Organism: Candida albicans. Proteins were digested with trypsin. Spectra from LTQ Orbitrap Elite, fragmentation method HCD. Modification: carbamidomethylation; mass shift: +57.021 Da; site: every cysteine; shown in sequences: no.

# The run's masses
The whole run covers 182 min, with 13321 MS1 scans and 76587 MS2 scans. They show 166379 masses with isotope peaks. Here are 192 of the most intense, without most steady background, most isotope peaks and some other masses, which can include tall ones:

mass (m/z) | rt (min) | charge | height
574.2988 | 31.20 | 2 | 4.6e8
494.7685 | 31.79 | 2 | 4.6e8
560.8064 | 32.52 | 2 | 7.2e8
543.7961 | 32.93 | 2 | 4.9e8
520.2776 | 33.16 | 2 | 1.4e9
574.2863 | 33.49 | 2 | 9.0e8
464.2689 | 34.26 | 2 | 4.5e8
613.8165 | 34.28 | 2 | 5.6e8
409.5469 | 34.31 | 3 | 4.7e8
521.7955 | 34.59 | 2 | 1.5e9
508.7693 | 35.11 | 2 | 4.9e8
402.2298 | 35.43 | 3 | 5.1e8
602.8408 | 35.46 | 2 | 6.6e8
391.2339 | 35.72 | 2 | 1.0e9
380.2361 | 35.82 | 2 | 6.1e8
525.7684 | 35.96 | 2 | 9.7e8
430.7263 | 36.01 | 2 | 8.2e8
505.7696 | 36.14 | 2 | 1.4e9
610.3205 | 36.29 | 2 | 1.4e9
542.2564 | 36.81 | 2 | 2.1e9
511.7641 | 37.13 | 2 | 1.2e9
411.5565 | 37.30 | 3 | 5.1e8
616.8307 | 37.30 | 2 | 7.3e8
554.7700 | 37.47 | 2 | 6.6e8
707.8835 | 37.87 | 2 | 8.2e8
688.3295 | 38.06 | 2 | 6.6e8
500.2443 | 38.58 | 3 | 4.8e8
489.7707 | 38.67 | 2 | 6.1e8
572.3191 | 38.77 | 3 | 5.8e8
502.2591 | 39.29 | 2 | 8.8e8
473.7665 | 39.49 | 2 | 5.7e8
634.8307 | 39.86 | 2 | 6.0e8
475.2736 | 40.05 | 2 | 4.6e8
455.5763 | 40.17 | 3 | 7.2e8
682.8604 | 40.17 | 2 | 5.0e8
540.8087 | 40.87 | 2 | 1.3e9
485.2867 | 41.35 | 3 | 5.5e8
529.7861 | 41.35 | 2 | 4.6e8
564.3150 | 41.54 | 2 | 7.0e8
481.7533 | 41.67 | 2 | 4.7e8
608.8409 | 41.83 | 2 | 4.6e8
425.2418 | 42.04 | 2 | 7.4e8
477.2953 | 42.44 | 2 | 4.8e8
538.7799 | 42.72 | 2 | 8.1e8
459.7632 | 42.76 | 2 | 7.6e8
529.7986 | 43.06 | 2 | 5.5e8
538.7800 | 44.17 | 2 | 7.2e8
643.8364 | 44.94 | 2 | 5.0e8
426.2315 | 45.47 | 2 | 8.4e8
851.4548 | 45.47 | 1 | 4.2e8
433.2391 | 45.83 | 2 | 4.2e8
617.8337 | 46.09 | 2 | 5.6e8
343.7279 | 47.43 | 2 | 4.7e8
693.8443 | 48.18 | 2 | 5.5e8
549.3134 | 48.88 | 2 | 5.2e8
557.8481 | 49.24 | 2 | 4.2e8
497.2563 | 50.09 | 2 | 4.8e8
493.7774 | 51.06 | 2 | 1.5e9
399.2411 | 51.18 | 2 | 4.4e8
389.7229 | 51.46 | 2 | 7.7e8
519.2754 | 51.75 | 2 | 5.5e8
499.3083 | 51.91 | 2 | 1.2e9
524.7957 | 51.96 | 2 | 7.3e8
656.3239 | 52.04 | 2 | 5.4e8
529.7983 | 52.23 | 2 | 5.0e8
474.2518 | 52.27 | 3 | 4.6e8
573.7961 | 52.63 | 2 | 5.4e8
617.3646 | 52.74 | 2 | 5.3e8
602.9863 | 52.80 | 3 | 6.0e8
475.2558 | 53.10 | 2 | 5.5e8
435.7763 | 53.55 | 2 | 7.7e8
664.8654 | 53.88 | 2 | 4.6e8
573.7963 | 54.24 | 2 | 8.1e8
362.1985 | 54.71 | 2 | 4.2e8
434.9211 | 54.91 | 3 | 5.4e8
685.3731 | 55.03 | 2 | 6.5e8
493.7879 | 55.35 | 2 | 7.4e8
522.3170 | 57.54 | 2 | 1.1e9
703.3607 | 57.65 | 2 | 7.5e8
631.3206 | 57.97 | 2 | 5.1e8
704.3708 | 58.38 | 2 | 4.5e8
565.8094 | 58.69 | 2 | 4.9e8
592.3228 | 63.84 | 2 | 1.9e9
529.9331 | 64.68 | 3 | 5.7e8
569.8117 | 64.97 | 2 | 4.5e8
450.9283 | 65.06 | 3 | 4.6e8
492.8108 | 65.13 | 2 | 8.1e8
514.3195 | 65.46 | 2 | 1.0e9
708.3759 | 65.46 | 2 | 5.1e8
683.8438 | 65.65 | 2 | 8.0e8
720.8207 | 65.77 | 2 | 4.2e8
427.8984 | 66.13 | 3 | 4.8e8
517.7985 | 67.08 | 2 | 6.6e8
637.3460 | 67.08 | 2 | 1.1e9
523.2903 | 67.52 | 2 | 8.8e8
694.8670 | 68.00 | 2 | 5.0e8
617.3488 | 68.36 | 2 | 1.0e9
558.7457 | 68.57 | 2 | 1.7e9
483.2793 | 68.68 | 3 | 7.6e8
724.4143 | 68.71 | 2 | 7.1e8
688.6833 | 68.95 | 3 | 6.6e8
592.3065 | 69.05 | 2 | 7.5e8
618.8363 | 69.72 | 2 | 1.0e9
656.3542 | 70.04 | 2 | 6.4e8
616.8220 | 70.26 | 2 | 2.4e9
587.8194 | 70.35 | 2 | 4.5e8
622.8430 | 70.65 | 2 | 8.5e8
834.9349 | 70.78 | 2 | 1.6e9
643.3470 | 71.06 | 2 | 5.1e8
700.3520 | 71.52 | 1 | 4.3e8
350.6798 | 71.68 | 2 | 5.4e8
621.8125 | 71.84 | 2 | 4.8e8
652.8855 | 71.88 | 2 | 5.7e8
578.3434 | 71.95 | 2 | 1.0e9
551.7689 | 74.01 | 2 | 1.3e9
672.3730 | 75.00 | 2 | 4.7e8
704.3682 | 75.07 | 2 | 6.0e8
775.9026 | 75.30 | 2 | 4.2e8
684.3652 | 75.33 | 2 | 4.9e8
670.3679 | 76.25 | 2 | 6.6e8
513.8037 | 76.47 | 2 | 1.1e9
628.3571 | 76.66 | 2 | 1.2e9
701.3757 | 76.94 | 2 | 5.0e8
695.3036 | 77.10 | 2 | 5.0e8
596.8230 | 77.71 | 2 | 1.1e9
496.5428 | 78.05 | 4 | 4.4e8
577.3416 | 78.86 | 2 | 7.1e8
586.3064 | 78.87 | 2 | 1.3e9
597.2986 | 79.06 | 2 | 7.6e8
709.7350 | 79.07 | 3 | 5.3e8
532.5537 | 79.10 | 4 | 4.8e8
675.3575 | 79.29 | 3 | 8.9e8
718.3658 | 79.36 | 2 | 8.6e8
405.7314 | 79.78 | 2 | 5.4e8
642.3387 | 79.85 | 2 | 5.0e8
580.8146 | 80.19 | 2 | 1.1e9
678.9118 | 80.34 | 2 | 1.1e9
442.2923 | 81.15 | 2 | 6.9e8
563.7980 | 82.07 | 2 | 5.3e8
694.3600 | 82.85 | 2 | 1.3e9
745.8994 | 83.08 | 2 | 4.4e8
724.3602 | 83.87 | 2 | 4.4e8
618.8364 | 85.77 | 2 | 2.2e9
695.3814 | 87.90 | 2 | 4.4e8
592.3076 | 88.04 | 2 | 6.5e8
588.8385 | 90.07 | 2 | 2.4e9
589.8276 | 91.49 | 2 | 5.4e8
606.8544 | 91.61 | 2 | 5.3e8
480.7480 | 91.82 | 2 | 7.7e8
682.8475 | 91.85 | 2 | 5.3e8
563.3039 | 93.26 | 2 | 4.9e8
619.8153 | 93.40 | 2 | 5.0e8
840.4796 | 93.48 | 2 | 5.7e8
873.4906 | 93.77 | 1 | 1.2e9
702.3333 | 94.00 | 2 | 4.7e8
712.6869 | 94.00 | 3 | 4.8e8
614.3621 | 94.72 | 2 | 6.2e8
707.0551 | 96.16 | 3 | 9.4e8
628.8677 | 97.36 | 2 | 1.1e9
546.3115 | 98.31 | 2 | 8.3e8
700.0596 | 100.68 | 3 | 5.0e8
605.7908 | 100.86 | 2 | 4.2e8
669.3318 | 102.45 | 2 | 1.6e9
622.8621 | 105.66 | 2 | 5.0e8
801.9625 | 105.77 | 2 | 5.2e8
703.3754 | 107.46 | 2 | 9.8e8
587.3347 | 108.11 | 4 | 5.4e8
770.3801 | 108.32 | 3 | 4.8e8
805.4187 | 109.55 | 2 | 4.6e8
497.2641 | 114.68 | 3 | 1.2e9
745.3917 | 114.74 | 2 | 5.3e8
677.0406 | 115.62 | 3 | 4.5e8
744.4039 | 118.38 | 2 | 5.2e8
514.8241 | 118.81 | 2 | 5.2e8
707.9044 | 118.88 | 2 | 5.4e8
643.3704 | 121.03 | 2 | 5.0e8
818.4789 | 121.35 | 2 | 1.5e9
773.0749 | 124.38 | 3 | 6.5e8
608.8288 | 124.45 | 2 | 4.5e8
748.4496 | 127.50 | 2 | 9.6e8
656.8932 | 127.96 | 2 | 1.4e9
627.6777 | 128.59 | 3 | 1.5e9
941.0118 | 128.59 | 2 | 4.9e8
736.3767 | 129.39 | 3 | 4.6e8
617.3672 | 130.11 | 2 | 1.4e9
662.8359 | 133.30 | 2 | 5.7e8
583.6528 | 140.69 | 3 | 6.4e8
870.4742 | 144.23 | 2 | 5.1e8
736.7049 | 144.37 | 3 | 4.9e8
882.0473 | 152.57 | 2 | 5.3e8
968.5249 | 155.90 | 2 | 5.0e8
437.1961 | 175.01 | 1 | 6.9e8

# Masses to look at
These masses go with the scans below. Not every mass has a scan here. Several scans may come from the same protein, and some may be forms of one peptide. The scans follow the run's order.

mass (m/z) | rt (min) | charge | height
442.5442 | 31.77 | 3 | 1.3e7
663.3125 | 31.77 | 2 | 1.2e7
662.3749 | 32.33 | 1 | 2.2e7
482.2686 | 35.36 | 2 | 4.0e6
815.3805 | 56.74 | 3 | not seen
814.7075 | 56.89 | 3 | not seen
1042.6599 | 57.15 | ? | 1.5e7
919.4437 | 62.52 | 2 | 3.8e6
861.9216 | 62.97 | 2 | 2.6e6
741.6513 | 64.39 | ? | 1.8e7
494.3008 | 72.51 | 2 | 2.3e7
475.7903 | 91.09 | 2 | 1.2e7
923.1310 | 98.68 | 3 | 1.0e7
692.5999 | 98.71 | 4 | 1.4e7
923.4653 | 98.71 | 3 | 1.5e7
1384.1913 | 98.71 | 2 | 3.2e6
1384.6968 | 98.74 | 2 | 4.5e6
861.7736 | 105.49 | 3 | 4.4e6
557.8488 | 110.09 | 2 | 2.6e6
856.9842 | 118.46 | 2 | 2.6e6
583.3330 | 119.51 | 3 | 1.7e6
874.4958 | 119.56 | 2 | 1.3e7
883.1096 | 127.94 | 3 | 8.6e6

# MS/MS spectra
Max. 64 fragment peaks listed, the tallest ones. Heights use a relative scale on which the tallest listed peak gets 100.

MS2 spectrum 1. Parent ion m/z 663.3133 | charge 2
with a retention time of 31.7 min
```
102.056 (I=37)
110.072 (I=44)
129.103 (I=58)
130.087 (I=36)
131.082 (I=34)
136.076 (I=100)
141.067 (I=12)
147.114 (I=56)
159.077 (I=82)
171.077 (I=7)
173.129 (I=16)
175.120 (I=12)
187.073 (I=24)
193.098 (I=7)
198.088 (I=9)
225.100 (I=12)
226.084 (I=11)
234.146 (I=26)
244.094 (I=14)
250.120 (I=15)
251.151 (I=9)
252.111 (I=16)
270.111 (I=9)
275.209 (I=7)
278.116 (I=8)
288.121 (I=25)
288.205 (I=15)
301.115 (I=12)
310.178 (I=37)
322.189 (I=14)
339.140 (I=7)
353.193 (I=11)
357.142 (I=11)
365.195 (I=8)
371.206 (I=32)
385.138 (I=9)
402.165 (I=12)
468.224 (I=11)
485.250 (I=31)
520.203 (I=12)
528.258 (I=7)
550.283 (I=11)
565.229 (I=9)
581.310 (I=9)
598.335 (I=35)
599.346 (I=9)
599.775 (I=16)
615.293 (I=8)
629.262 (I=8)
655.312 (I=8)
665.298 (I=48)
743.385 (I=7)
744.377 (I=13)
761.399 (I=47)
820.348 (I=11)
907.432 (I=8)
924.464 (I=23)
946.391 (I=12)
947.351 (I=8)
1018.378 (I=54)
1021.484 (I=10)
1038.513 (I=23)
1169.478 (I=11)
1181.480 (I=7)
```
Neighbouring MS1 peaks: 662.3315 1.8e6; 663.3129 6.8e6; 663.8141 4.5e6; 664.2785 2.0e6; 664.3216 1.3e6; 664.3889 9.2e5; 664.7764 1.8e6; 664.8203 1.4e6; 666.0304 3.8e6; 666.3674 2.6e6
Fragment assignments: 136.08 = Y immonium, 159.08 = b2, 129.10 = y1-H2O, 147.11 = y1, 761.40 = y6, 110.07 = H immonium, 102.06 = E immonium, 130.09 = y1-NH3, 598.34 = y5, 131.08 = a2, 371.21 = y3, 485.25 = y4, 234.15 = y2, 288.12 = b3, 187.07 = int(GE), 924.46 = y7, 1038.51 = y8, 252.11 = int(NH), 250.12 = int(NY-CO), 244.09 = int(EN), 744.38 = y6-NH3, 301.12 = int(GEN), 141.07 = b2-H2O, 402.17 = b4, 225.10 = int(HS), 468.22 = y4-NH3, 226.08 = int(EN-H2O), 353.19 = y3-H2O, 1021.48 = y8-NH3, 565.23 = b5, 270.11 = b3-H2O, 385.14 = b4-NH3, 581.31 = y5-NH3, 907.43 = y7-NH3, 278.12 = int(NY), 365.20 = int(LNH), 339.14 = int(NHS), 528.26 = int(YLNH), 743.39 = y6-H2O
Rank 1: TGENYYLNHSK, probability 0.99
Protein: Pantoate--beta-alanine ligase (PAN6, A0A1D8PS97)

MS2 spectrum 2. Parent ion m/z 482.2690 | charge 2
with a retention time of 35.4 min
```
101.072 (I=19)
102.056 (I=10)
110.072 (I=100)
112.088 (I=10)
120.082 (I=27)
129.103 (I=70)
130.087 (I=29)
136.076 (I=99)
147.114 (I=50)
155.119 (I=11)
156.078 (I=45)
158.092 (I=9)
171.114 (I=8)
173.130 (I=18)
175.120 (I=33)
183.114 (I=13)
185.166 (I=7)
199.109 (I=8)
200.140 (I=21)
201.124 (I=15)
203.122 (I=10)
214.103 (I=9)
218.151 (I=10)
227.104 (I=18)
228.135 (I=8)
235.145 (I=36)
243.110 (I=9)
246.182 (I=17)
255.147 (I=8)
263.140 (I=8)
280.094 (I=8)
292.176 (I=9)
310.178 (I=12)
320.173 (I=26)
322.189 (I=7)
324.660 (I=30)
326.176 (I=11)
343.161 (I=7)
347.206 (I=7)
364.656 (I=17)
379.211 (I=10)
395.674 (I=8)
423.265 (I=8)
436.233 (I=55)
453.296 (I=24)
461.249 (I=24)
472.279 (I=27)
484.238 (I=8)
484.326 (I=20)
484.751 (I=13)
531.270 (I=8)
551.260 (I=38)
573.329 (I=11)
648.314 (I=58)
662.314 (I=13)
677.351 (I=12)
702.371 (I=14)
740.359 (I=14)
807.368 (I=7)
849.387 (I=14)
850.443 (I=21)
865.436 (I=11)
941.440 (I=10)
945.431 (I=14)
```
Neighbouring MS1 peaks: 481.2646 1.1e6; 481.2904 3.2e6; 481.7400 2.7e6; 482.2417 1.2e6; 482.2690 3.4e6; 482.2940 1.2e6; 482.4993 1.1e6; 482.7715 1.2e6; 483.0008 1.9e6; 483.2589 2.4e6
Fragment assignments: 136.08 = Y immonium, 129.10 = y1-H2O, 147.11 = y1, 130.09 = y1-NH3, 850.44 = y7, 101.07 = Q immonium, 310.18 = y2, 423.27 = y3, 171.11 = b2
Rank 1: LGQNQLYK, probability 0.98
Protein: PAPA-1-like conserved region family protein (FOB64_005434, A0A8H6F1Z6)

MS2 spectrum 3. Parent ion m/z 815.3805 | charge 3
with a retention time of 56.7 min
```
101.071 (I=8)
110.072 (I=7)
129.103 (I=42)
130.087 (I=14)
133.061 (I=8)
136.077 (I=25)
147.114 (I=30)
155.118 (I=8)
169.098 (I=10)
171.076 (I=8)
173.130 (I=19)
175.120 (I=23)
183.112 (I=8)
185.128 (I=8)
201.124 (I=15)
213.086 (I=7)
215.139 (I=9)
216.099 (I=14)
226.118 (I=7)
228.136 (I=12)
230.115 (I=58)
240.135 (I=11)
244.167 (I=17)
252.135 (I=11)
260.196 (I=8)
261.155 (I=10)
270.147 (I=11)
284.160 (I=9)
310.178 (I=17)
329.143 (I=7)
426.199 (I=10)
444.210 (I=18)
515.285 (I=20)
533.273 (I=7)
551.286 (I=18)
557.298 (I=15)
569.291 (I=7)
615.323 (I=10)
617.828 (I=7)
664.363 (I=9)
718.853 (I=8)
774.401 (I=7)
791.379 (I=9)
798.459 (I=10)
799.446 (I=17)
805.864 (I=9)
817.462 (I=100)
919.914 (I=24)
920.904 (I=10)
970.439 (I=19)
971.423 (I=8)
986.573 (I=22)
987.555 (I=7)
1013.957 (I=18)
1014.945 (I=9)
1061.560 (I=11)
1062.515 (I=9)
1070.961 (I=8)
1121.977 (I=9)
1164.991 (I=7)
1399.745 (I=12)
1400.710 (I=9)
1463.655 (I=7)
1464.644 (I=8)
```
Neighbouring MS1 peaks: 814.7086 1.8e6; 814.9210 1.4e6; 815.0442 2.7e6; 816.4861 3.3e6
Fragment assignments: 129.10 = y1-H2O, 147.11 = y1, 136.08 = Y immonium, 919.91 = y16 2+, 173.13 = a2, 970.44 = y17 2+, 1013.96 = y18 2+, 310.18 = y2, 201.12 = b2, 130.09 = y1-NH3, 284.16 = b3-H2O, 1070.96 = y19 2+, 101.07 = Q immonium, 183.11 = b2-H2O, 718.85 = y12 2+, 617.83 = y10 2+
Rank 1: LSTNSTGDDDSDDRLGQNQLYK as its M+2 isotope, probability 0.90
Protein: PAPA-1-like conserved region family protein (FOB64_005434, A0A8H6F1Z6)

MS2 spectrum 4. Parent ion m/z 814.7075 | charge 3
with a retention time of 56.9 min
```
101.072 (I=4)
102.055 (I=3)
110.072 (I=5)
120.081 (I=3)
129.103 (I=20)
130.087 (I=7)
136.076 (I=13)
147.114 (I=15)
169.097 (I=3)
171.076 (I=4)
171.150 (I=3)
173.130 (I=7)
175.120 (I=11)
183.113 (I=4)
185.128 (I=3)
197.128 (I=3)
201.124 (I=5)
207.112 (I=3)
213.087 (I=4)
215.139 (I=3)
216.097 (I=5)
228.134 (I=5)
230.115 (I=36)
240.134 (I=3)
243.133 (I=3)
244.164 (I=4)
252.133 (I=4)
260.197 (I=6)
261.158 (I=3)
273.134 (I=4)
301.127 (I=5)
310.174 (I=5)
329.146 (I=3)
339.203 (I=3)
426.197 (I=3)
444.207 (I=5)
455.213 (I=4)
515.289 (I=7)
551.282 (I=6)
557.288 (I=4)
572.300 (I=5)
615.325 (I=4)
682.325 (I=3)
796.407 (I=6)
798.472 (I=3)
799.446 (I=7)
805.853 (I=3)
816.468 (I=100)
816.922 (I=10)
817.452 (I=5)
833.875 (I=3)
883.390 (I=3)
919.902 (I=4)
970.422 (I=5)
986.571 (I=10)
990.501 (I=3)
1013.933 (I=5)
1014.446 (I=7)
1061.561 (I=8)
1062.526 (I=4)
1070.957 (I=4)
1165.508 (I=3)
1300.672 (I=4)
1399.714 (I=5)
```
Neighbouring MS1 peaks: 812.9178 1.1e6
Fragment assignments: 147.11 = y1, 136.08 = Y immonium, 130.09 = y1-NH3, 173.13 = a2, 201.12 = b2, 1013.93 = y18 2+, 310.17 = y2, 970.42 = y17 2+, 919.90 = y16 2+, 1070.96 = y19 2+, 183.11 = b2-H2O, 833.88 = y14 2+
Rank 1: LSTNSTGDDDSDDRLGQNQLYK, probability 0.90
Protein: PAPA-1-like conserved region family protein (FOB64_005434, A0A8H6F1Z6)

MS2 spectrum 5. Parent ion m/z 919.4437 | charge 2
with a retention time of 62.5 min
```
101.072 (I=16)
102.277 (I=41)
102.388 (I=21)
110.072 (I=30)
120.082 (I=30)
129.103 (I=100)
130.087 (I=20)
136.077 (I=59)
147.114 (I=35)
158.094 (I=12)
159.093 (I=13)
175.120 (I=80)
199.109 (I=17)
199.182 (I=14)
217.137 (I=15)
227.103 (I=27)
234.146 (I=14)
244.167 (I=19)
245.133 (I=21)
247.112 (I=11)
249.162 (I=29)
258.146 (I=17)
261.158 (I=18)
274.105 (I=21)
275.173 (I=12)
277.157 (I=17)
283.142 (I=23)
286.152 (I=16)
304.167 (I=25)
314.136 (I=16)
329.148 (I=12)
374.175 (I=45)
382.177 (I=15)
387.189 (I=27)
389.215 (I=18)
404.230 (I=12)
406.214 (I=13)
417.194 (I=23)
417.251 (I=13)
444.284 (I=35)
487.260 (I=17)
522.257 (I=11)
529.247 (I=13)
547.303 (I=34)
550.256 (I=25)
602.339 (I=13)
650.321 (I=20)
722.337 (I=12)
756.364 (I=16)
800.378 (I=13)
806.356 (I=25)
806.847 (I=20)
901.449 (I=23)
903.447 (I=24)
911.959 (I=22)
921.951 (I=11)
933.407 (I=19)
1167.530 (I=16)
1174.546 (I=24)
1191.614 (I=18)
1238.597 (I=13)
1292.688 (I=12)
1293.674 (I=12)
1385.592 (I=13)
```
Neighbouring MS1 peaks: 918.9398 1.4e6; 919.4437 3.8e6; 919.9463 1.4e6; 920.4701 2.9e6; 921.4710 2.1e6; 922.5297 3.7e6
Fragment assignments: 129.10 = y1-H2O, 136.08 = Y immonium, 147.11 = y1, 249.16 = a2, 550.26 = b5, 1174.55 = y10, 130.09 = y1-NH3, 933.41 = y8, 261.16 = y2, 277.16 = b2, 101.07 = Q immonium, 522.26 = a5
Rank 1: LYSDAIIQTDNNNNNK as its M+1 isotope, probability 0.75
Protein: PAPA-1-like conserved region family protein (FOB64_005434, A0A8H6F1Z6), if the peptide is right

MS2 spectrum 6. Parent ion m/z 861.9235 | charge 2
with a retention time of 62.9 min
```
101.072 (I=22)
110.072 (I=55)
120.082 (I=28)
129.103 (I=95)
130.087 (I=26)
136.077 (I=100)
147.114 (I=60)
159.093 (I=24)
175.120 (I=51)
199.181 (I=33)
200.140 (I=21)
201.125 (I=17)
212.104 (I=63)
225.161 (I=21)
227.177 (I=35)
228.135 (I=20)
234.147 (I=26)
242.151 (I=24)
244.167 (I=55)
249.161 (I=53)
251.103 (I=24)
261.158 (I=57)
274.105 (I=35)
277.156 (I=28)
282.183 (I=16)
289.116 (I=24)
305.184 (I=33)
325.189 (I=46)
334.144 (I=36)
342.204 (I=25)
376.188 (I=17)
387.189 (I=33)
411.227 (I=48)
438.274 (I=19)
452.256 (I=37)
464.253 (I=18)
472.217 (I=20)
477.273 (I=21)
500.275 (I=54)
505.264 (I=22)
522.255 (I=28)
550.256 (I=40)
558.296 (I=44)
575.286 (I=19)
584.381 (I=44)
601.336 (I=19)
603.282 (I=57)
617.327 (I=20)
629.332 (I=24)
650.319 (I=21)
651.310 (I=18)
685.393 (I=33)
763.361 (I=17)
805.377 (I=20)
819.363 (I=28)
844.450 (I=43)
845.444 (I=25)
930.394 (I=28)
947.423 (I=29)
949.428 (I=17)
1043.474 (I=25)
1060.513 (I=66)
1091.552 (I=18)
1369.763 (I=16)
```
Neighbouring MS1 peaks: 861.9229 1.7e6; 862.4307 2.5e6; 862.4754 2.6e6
Fragment assignments: 136.08 = Y immonium, 129.10 = y1-H2O, 1060.51 = y9, 147.11 = y1, 603.28 = y5, 261.16 = y2, 249.16 = a2, 550.26 = b5, 274.11 = int(SDA), 387.19 = int(SDAI), 947.42 = y8, 277.16 = b2, 930.39 = y8-NH3, 522.26 = a5, 819.36 = y7, 130.09 = y1-NH3, 1043.47 = y9-NH3, 101.07 = Q immonium, 472.22 = y4-NH3, 805.38 = y14 2+
Rank 1: LYSDAIIQTDNNNNK, probability 0.99
Protein: a variant or close relative of PAPA-1-like conserved region family protein (FOB64_005434, A0A8H6F1Z6)

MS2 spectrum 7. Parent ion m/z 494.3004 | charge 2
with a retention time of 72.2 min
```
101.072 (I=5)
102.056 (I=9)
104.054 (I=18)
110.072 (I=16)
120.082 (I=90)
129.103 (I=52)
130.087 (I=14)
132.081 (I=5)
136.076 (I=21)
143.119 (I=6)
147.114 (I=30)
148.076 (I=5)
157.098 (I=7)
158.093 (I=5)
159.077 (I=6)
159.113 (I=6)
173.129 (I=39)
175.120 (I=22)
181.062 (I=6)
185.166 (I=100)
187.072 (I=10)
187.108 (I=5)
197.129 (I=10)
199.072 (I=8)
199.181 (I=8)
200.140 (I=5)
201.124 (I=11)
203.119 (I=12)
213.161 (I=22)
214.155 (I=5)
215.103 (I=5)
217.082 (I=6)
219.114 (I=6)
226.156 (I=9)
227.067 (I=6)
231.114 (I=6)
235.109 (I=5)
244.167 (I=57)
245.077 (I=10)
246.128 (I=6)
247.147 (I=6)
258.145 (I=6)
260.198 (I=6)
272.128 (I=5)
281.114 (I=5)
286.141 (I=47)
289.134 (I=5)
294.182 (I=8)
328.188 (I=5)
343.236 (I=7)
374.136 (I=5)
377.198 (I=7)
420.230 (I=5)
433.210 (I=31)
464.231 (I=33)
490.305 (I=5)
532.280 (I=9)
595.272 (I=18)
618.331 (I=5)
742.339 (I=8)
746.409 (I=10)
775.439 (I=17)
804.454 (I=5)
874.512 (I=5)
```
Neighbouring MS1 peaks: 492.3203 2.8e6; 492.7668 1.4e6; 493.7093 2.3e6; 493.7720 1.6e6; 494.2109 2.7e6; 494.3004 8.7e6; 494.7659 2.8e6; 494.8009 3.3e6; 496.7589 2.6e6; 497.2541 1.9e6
Fragment assignments: 185.17 = a2, 120.08 = F immonium, 244.17 = y2, 129.10 = y1-H2O, 286.14 = int(VDA), 433.21 = int(DAVF), 147.11 = y1, 213.16 = b2, 775.44 = y7, 130.09 = y1-NH3, 226.16 = y2-H2O, 343.24 = y3, 328.19 = b3, 874.51 = y8, 490.31 = y4
Rank 1: IVDAVFVPK, probability 0.99
Protein: Pantoate--beta-alanine ligase (PAN6, A0A1D8PS97)

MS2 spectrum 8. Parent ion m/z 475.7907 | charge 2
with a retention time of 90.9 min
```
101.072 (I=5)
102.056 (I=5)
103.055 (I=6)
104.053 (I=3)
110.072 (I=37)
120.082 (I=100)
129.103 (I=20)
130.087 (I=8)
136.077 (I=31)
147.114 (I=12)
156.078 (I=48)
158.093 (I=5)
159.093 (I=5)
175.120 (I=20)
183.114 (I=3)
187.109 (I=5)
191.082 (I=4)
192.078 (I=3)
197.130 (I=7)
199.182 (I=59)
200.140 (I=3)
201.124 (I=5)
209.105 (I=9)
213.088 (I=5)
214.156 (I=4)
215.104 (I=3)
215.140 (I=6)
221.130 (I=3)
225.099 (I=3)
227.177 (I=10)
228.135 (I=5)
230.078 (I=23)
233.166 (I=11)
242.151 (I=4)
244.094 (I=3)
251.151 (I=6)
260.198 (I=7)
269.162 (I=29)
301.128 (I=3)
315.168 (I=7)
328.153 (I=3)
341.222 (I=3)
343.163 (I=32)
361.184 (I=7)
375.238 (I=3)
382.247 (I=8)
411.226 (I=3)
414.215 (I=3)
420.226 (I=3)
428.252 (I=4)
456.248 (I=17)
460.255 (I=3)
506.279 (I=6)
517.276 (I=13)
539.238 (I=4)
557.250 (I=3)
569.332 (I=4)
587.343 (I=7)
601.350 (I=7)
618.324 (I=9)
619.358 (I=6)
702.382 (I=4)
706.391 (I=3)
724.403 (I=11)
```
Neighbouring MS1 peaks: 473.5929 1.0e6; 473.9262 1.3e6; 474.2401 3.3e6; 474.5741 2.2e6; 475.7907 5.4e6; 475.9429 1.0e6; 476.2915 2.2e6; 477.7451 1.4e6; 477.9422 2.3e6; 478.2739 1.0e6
Fragment assignments: 199.18 = a2, 156.08 = y1, 110.07 = H immonium, 343.16 = int(IDN), 269.16 = y2, 456.25 = b4, 724.40 = y6, 227.18 = b2, 382.25 = y3, 251.15 = y2-H2O, 569.33 = b5, 428.25 = a4, 706.39 = y6-H2O, 341.22 = int(NII)
Rank 1: LIDNIILH, probability 0.99
Protein: Pantoate--beta-alanine ligase (PAN6, A0A1D8PS97)

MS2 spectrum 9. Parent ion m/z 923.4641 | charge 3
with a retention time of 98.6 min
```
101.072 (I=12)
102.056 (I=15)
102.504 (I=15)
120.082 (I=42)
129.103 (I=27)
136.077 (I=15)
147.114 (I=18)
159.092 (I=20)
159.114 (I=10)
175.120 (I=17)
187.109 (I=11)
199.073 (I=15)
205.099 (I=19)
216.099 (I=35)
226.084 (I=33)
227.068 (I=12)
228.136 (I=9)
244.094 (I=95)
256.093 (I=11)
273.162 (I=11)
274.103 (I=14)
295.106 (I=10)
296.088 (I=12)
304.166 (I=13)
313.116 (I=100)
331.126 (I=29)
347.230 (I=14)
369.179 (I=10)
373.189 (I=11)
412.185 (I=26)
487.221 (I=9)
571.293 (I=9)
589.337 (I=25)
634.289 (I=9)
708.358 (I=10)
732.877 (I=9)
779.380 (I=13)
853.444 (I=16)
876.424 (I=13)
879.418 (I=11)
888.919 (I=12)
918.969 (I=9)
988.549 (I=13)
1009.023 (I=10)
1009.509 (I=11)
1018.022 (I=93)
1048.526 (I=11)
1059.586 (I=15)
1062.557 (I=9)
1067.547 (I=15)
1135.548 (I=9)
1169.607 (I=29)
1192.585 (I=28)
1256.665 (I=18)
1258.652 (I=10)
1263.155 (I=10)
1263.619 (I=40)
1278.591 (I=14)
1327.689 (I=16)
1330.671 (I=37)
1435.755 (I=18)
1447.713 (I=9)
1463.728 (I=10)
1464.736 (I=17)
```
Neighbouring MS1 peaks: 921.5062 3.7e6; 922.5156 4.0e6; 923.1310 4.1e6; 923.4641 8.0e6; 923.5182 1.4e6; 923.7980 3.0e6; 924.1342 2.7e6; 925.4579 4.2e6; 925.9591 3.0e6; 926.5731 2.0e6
Fragment assignments: 313.12 = b3-H2O, 244.09 = b2, 1018.02 = y19 2+, 120.08 = F immonium, 216.10 = a2, 226.08 = b2-H2O, 331.13 = b3, 1169.61 = y22 2+, 129.10 = y1-H2O, 412.19 = b4-H2O, 589.34 = y5, 205.10 = int(GF), 147.11 = y1, 1256.67 = y11, 1464.74 = y13, 853.44 = y16 2+, 1327.69 = y12, 1067.55 = y20 2+, 102.06 = E immonium, 347.23 = y3, 304.17 = int(VGF), 227.07 = b2-NH3, 101.07 = Q immonium, 1009.51 = y19-NH3 2+, 187.11 = int(SV), 159.11 = int(SV-CO), 1009.02 = y19-H2O 2+, 228.14 = int(IN), 571.29 = int(PTMGAL), 918.97 = y17 2+, 1062.56 = y9, 732.88 = y13 2+, 634.29 = b6, 1447.71 = y13-NH3, 487.22 = b5
Rank 1: NESVGFVPTMGALHAGHCSLINQSIK as its M+1 isotope, probability 0.99
Protein: Pantoate--beta-alanine ligase (PAN6, A0A1D8PS97)

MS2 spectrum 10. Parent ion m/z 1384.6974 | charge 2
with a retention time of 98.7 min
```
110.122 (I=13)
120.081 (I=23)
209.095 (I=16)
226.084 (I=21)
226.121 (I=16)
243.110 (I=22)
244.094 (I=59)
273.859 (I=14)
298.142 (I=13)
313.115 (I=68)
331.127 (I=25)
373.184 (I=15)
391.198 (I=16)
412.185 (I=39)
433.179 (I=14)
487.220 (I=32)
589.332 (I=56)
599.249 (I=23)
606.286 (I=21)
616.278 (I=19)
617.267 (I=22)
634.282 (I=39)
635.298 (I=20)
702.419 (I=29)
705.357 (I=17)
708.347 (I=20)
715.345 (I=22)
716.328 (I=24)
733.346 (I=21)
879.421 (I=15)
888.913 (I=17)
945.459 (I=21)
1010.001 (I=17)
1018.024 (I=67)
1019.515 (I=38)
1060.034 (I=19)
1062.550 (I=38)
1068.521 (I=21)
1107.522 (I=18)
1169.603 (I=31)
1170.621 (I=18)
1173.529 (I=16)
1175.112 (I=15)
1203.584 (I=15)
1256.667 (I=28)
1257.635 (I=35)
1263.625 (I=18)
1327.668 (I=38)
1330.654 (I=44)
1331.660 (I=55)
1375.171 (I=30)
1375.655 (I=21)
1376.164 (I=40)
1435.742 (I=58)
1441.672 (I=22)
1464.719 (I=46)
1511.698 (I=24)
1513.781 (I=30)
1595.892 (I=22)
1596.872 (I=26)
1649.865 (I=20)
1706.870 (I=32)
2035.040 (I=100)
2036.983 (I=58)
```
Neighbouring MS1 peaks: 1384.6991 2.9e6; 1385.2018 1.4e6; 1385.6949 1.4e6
Fragment assignments: 2035.04 = y19, 313.12 = b3-H2O, 1018.02 = y19 2+, 244.09 = b2, 589.33 = y5, 1464.72 = y13, 1376.16 = precursor-NH3 2+ M+1, 634.28 = b6, 412.19 = b4-H2O, 1327.67 = y12, 1062.55 = y9, 487.22 = b5, 1169.60 = y22 2+, 1375.17 = precursor-H2O 2+, 702.42 = y6, 331.13 = b3, 716.33 = b7-NH3, 120.08 = F immonium, 243.11 = int(NQ), 617.27 = b6-NH3, 715.35 = b7-H2O, 226.08 = b2-H2O, 733.35 = b7, 1375.66 = precursor-NH3 2+, 616.28 = b6-H2O, 705.36 = a7, 391.20 = int(SVGF), 1173.53 = b12-NH3
Rank 1: NESVGFVPTMGALHAGHCSLINQSIK as its M+1 isotope, probability 0.90
Protein: Pantoate--beta-alanine ligase (PAN6, A0A1D8PS97)

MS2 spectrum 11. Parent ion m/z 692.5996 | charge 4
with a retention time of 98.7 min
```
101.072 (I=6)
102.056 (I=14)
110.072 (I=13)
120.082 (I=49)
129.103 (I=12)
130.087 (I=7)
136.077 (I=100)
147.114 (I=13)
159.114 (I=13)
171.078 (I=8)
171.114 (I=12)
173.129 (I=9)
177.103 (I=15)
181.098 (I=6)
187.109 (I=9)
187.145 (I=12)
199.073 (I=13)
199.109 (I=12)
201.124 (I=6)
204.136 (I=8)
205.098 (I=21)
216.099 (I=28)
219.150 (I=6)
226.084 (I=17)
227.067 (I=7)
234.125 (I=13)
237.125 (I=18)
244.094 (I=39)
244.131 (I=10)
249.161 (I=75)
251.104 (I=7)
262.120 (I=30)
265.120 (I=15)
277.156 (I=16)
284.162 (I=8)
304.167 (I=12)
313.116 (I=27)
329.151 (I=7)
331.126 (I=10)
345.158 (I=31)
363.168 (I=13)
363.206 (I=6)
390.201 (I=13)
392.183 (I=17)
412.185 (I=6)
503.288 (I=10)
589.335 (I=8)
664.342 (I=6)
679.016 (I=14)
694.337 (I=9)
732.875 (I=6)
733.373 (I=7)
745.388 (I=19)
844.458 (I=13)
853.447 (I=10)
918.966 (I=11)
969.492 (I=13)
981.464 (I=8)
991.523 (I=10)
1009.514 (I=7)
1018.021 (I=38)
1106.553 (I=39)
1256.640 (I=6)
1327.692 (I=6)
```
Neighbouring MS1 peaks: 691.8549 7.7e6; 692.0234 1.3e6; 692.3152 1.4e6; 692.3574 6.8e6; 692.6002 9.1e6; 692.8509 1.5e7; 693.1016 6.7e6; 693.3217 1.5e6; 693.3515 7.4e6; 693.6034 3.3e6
Fragment assignments: 120.08 = F immonium, 244.09 = b2, 1018.02 = y19 2+, 216.10 = a2, 313.12 = b3-H2O, 226.08 = b2-H2O, 102.06 = E immonium, 679.02 = y19 3+, 969.49 = y18 2+, 110.07 = H immonium, 147.11 = y1, 129.10 = y1-H2O, 304.17 = int(VGF), 918.97 = y17 2+, 853.45 = y16 2+, 331.13 = b3, 244.13 = int(SVG), 589.34 = y5, 130.09 = y1-NH3, 1009.51 = y19-NH3 2+, 733.37 = y13 2+ M+1, 227.07 = b2-NH3, 412.19 = b4-H2O, 1256.64 = y11, 732.88 = y13 2+, 101.07 = Q immonium, 1327.69 = y12, 664.34 = y12 2+
Rank 1: NESVGFVPTMGALHAGHCSLINQSIK, probability 0.90
Protein: Pantoate--beta-alanine ligase (PAN6, A0A1D8PS97)
Probable co-eluting peptide: YIDFVNQLGEGK/2 at m/z 691.85, with 204.14 = y2, 277.16 = b2, 390.20 = y4, 392.18 = b3, 503.29 = y5, 745.39 = y7, 844.46 = y8, 991.52 = y9, 1106.55 = y10

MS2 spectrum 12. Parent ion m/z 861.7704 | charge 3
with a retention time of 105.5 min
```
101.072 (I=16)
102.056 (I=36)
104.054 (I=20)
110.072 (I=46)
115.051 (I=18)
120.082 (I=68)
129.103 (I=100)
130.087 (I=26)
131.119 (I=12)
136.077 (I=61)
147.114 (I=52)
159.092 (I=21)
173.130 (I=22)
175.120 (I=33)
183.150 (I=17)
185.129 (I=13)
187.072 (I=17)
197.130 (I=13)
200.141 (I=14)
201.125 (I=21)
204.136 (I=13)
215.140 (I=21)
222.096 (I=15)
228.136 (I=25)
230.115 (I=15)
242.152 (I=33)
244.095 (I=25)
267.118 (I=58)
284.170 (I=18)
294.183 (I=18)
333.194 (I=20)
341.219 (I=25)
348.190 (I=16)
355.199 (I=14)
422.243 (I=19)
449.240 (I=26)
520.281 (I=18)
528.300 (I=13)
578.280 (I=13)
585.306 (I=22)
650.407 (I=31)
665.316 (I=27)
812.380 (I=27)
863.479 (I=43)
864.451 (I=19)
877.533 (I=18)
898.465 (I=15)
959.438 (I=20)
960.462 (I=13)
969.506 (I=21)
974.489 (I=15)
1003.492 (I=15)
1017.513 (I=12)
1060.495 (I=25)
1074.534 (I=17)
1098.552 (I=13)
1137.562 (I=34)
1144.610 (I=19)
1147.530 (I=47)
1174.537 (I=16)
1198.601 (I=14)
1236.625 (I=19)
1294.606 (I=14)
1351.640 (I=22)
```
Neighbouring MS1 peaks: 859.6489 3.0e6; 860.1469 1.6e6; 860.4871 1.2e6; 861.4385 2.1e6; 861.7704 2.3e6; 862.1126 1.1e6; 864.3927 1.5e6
Fragment assignments: 129.10 = y1-H2O, 120.08 = F immonium, 136.08 = Y immonium, 147.11 = y1, 102.06 = E immonium, 130.09 = y1-NH3, 585.31 = y4, 969.51 = y8, 104.05 = M immonium, 422.24 = y3, 1174.54 = b11, 101.07 = Q immonium, 898.47 = y7, 355.20 = int(SGPL), 1198.60 = y10
Rank 1: SKPMQELSESGPLTQADVVYFQK as its M+1 isotope, probability 0.85
Protein: E3 ubiquitin-protein ligase BRE1 (BRE1, Q5A4X0)

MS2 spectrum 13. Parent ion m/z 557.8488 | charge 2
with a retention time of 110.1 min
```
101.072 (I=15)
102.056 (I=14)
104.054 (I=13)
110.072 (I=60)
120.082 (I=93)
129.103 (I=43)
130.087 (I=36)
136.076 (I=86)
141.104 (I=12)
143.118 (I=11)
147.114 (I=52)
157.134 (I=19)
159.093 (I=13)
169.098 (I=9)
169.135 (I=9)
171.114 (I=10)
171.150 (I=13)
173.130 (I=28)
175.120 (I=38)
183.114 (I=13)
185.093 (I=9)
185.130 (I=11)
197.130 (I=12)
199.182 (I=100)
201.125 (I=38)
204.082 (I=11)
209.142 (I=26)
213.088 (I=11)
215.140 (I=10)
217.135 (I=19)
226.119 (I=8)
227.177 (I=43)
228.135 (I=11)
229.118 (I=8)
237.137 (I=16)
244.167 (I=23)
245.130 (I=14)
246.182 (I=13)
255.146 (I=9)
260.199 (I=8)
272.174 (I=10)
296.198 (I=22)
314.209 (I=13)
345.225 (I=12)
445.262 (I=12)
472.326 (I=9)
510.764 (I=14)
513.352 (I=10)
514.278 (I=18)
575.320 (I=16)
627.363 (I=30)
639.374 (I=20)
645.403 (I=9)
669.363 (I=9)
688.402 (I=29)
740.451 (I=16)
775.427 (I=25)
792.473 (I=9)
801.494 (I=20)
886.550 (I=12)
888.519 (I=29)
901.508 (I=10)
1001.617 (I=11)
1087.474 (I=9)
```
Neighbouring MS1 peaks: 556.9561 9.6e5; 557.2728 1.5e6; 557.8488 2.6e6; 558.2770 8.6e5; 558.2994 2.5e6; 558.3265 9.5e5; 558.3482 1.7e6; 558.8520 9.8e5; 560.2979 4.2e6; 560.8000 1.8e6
Fragment assignments: 175.12 = y1, 201.13 = b2, 688.40 = y6, 173.13 = a2, 296.20 = b3-H2O, 801.49 = y7, 575.32 = y5, 102.06 = E immonium, 314.21 = b3, 183.11 = b2-H2O, 345.23 = y3, 1001.62 = y9
Rank 1: LSLLLTEGIR, probability 0.99
Protein: PAPA-1-like conserved region family protein (FOB64_005434, A0A8H6F1Z6)

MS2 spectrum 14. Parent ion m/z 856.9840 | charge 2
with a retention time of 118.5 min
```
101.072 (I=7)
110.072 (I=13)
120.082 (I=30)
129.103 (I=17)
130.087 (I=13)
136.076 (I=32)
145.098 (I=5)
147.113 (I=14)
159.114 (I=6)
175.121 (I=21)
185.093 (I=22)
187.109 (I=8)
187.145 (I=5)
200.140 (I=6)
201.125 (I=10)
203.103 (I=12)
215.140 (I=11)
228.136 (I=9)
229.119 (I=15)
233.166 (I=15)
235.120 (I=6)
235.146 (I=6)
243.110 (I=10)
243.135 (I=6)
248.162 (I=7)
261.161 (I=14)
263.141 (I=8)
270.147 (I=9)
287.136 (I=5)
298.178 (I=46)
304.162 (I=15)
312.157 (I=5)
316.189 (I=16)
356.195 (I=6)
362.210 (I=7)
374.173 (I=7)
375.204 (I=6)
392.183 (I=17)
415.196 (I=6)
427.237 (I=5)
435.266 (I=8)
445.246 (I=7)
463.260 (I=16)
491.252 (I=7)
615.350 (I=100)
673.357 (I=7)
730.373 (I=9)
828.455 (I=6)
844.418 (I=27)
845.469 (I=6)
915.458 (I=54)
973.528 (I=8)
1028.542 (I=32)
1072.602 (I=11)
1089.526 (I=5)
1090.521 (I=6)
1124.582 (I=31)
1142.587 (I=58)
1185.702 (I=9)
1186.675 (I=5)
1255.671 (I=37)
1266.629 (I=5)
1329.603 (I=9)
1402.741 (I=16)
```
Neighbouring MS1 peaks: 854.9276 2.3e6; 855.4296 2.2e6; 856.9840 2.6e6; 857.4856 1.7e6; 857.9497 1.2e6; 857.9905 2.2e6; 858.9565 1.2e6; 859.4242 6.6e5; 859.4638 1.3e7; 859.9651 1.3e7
Fragment assignments: 129.10 = y1-H2O, 147.11 = y1, 130.09 = y1-NH3, 1072.60 = y9, 1185.70 = y10, 973.53 = y8, 248.16 = y2, 101.07 = Q immonium, 828.46 = y7-NH3, 415.20 = b4, 845.47 = y7, 287.14 = b3, 145.10 = a2
Rank 1: TANQLLVQQVEQLTK, probability 0.90
Protein: E3 ubiquitin-protein ligase BRE1 (BRE1, Q5A4X0)

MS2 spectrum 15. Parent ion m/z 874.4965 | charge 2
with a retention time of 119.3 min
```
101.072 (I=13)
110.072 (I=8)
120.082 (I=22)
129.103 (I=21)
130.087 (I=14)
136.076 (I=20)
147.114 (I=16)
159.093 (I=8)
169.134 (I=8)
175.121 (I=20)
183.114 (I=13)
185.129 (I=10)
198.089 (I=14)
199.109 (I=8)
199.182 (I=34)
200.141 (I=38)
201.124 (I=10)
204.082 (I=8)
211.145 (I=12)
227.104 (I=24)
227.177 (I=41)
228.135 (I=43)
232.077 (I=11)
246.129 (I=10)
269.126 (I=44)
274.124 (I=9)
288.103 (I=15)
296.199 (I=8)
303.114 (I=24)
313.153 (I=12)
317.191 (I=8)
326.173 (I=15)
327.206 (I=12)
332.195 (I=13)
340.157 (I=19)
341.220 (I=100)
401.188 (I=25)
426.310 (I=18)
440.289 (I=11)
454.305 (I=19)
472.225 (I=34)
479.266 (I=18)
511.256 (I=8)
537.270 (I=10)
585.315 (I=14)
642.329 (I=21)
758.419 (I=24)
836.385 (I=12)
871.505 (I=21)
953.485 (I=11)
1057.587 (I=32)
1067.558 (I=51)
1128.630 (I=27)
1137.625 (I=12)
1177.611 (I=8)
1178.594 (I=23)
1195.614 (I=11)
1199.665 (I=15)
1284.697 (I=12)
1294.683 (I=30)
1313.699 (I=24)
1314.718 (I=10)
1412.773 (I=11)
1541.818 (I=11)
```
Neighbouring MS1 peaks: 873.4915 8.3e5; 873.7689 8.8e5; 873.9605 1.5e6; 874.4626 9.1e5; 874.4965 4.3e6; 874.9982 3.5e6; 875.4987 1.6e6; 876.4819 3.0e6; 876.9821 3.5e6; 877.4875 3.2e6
Fragment assignments: 341.22 = b3, 1067.56 = y9, 227.18 = b2, 199.18 = a2, 1294.68 = y11, 1178.59 = y10-NH3, 120.08 = F immonium, 129.10 = y1-H2O, 642.33 = y5, 136.08 = Y immonium, 454.31 = b4, 479.27 = y4, 426.31 = a4, 147.11 = y1, 130.09 = y1-NH3, 101.07 = Q immonium, 332.20 = y3, 327.21 = int(NIV), 313.15 = int(PTN), 1195.61 = y10, 953.49 = y8-NH3, 440.29 = int(LNIV), 1177.61 = y10-H2O
Rank 1: LLNIVQPTNIYFGQK, probability 0.99
Protein: Pantoate--beta-alanine ligase (PAN6, A0A1D8PS97)

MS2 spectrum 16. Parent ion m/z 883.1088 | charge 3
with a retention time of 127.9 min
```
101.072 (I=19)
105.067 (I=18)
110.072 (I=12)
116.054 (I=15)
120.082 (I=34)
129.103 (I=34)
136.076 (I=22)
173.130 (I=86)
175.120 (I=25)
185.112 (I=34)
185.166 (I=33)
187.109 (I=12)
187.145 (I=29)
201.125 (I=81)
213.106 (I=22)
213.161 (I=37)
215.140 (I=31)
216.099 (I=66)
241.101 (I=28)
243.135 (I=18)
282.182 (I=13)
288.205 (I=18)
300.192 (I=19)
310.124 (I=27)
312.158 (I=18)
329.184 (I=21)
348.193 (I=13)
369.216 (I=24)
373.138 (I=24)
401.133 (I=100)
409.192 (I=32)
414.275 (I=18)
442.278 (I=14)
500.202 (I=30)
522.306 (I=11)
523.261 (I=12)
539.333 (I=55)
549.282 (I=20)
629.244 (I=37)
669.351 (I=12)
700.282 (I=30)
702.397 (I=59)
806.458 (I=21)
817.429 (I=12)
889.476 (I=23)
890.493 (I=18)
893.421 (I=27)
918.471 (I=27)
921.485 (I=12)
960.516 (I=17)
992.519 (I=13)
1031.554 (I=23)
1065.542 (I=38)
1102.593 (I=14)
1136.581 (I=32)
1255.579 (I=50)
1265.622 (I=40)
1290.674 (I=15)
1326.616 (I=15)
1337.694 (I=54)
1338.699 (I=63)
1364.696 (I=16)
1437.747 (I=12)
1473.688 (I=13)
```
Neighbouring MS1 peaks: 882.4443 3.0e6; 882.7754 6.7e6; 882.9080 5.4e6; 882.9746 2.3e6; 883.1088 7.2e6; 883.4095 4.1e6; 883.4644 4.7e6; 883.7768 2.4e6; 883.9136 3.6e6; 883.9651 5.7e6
Fragment assignments: 173.13 = a2, 201.13 = b2, 1255.58 = y10, 120.08 = F immonium, 893.42 = y15 2+, 175.12 = y1, 369.22 = b4-H2O, 136.08 = Y immonium, 549.28 = y4, 300.19 = b3, 101.07 = Q immonium, 1326.62 = y11, 282.18 = b3-H2O, 348.19 = int(SIF), 1473.69 = y12, 110.07 = H immonium
Rank 1: TVVSIFVNPSQFAPHEDLDNYPR as its M+2 isotope, probability 0.80; or TVVSIFVN(deam)PSQFAPHEDLDNYPR as its M+1 isotope, probability 0.10
Protein: Pantoate--beta-alanine ligase (PAN6, A0A1D8PS97)

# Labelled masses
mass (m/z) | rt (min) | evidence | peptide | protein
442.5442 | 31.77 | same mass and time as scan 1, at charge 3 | TGENYYLNHSK | PAN6
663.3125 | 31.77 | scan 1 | TGENYYLNHSK | PAN6
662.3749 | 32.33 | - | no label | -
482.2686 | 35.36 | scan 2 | LGQNQLYK | PAPA-1-like conserved region family protein (A0A8H6F1Z6)
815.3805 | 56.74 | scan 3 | LSTNSTGDDDSDDRLGQNQLYK as its M+2 isotope | PAPA-1-like conserved region family protein (A0A8H6F1Z6)
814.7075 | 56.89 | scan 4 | LSTNSTGDDDSDDRLGQNQLYK | PAPA-1-like conserved region family protein (A0A8H6F1Z6)
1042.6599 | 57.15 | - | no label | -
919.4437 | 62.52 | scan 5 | LYSDAIIQTDNNNNNK as its M+1 isotope (uncertain) | PAPA-1-like conserved region family protein (A0A8H6F1Z6), if the peptide is right
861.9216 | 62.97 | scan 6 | LYSDAIIQTDNNNNK | a variant or close relative of PAPA-1-like conserved region family protein (A0A8H6F1Z6)
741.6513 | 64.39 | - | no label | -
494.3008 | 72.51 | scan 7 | IVDAVFVPK | PAN6
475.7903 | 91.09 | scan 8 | LIDNIILH | PAN6
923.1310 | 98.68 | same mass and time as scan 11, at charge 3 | NESVGFVPTMGALHAGHCSLINQSIK | PAN6
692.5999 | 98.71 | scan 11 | NESVGFVPTMGALHAGHCSLINQSIK | PAN6
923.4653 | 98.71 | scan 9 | NESVGFVPTMGALHAGHCSLINQSIK as its M+1 isotope | PAN6
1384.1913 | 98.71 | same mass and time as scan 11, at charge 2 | NESVGFVPTMGALHAGHCSLINQSIK | PAN6
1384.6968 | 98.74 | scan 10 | NESVGFVPTMGALHAGHCSLINQSIK as its M+1 isotope | PAN6
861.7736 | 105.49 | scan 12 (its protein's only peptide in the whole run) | SKPMQELSESGPLTQADVVYFQK as its M+1 isotope | BRE1 (rests on one peptide)
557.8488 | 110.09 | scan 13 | LSLLLTEGIR | PAPA-1-like conserved region family protein (A0A8H6F1Z6)
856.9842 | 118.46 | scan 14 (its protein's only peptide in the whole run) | TANQLLVQQVEQLTK | BRE1 (rests on one peptide)
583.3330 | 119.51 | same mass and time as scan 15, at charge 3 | LLNIVQPTNIYFGQK | PAN6
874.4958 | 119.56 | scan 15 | LLNIVQPTNIYFGQK | PAN6
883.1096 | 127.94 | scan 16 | TVVSIFVNPSQFAPHEDLDNYPR as its M+2 isotope (uncertain) | PAN6

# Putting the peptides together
- Scans 1, 7, 8, 9, 10, 11, 15 and 16: 6 peptides of Pantoate--beta-alanine ligase (PAN6, A0A1D8PS97). These scans cover residues 27-52, 57-79, 100-108, 157-171, 230-240 and 309-316 of its 316 residues.
- Scans 2, 3, 4, 6 and 13: 4 peptides of PAPA-1-like conserved region family protein (FOB64_005434, A0A8H6F1Z6) or of its close relatives. Scan 5 may belong here too.
- Scans 12 and 14: 2 peptides of E3 ubiquitin-protein ligase BRE1 (BRE1, Q5A4X0). These scans cover residues 23-45 and 245-259 of its 681 residues.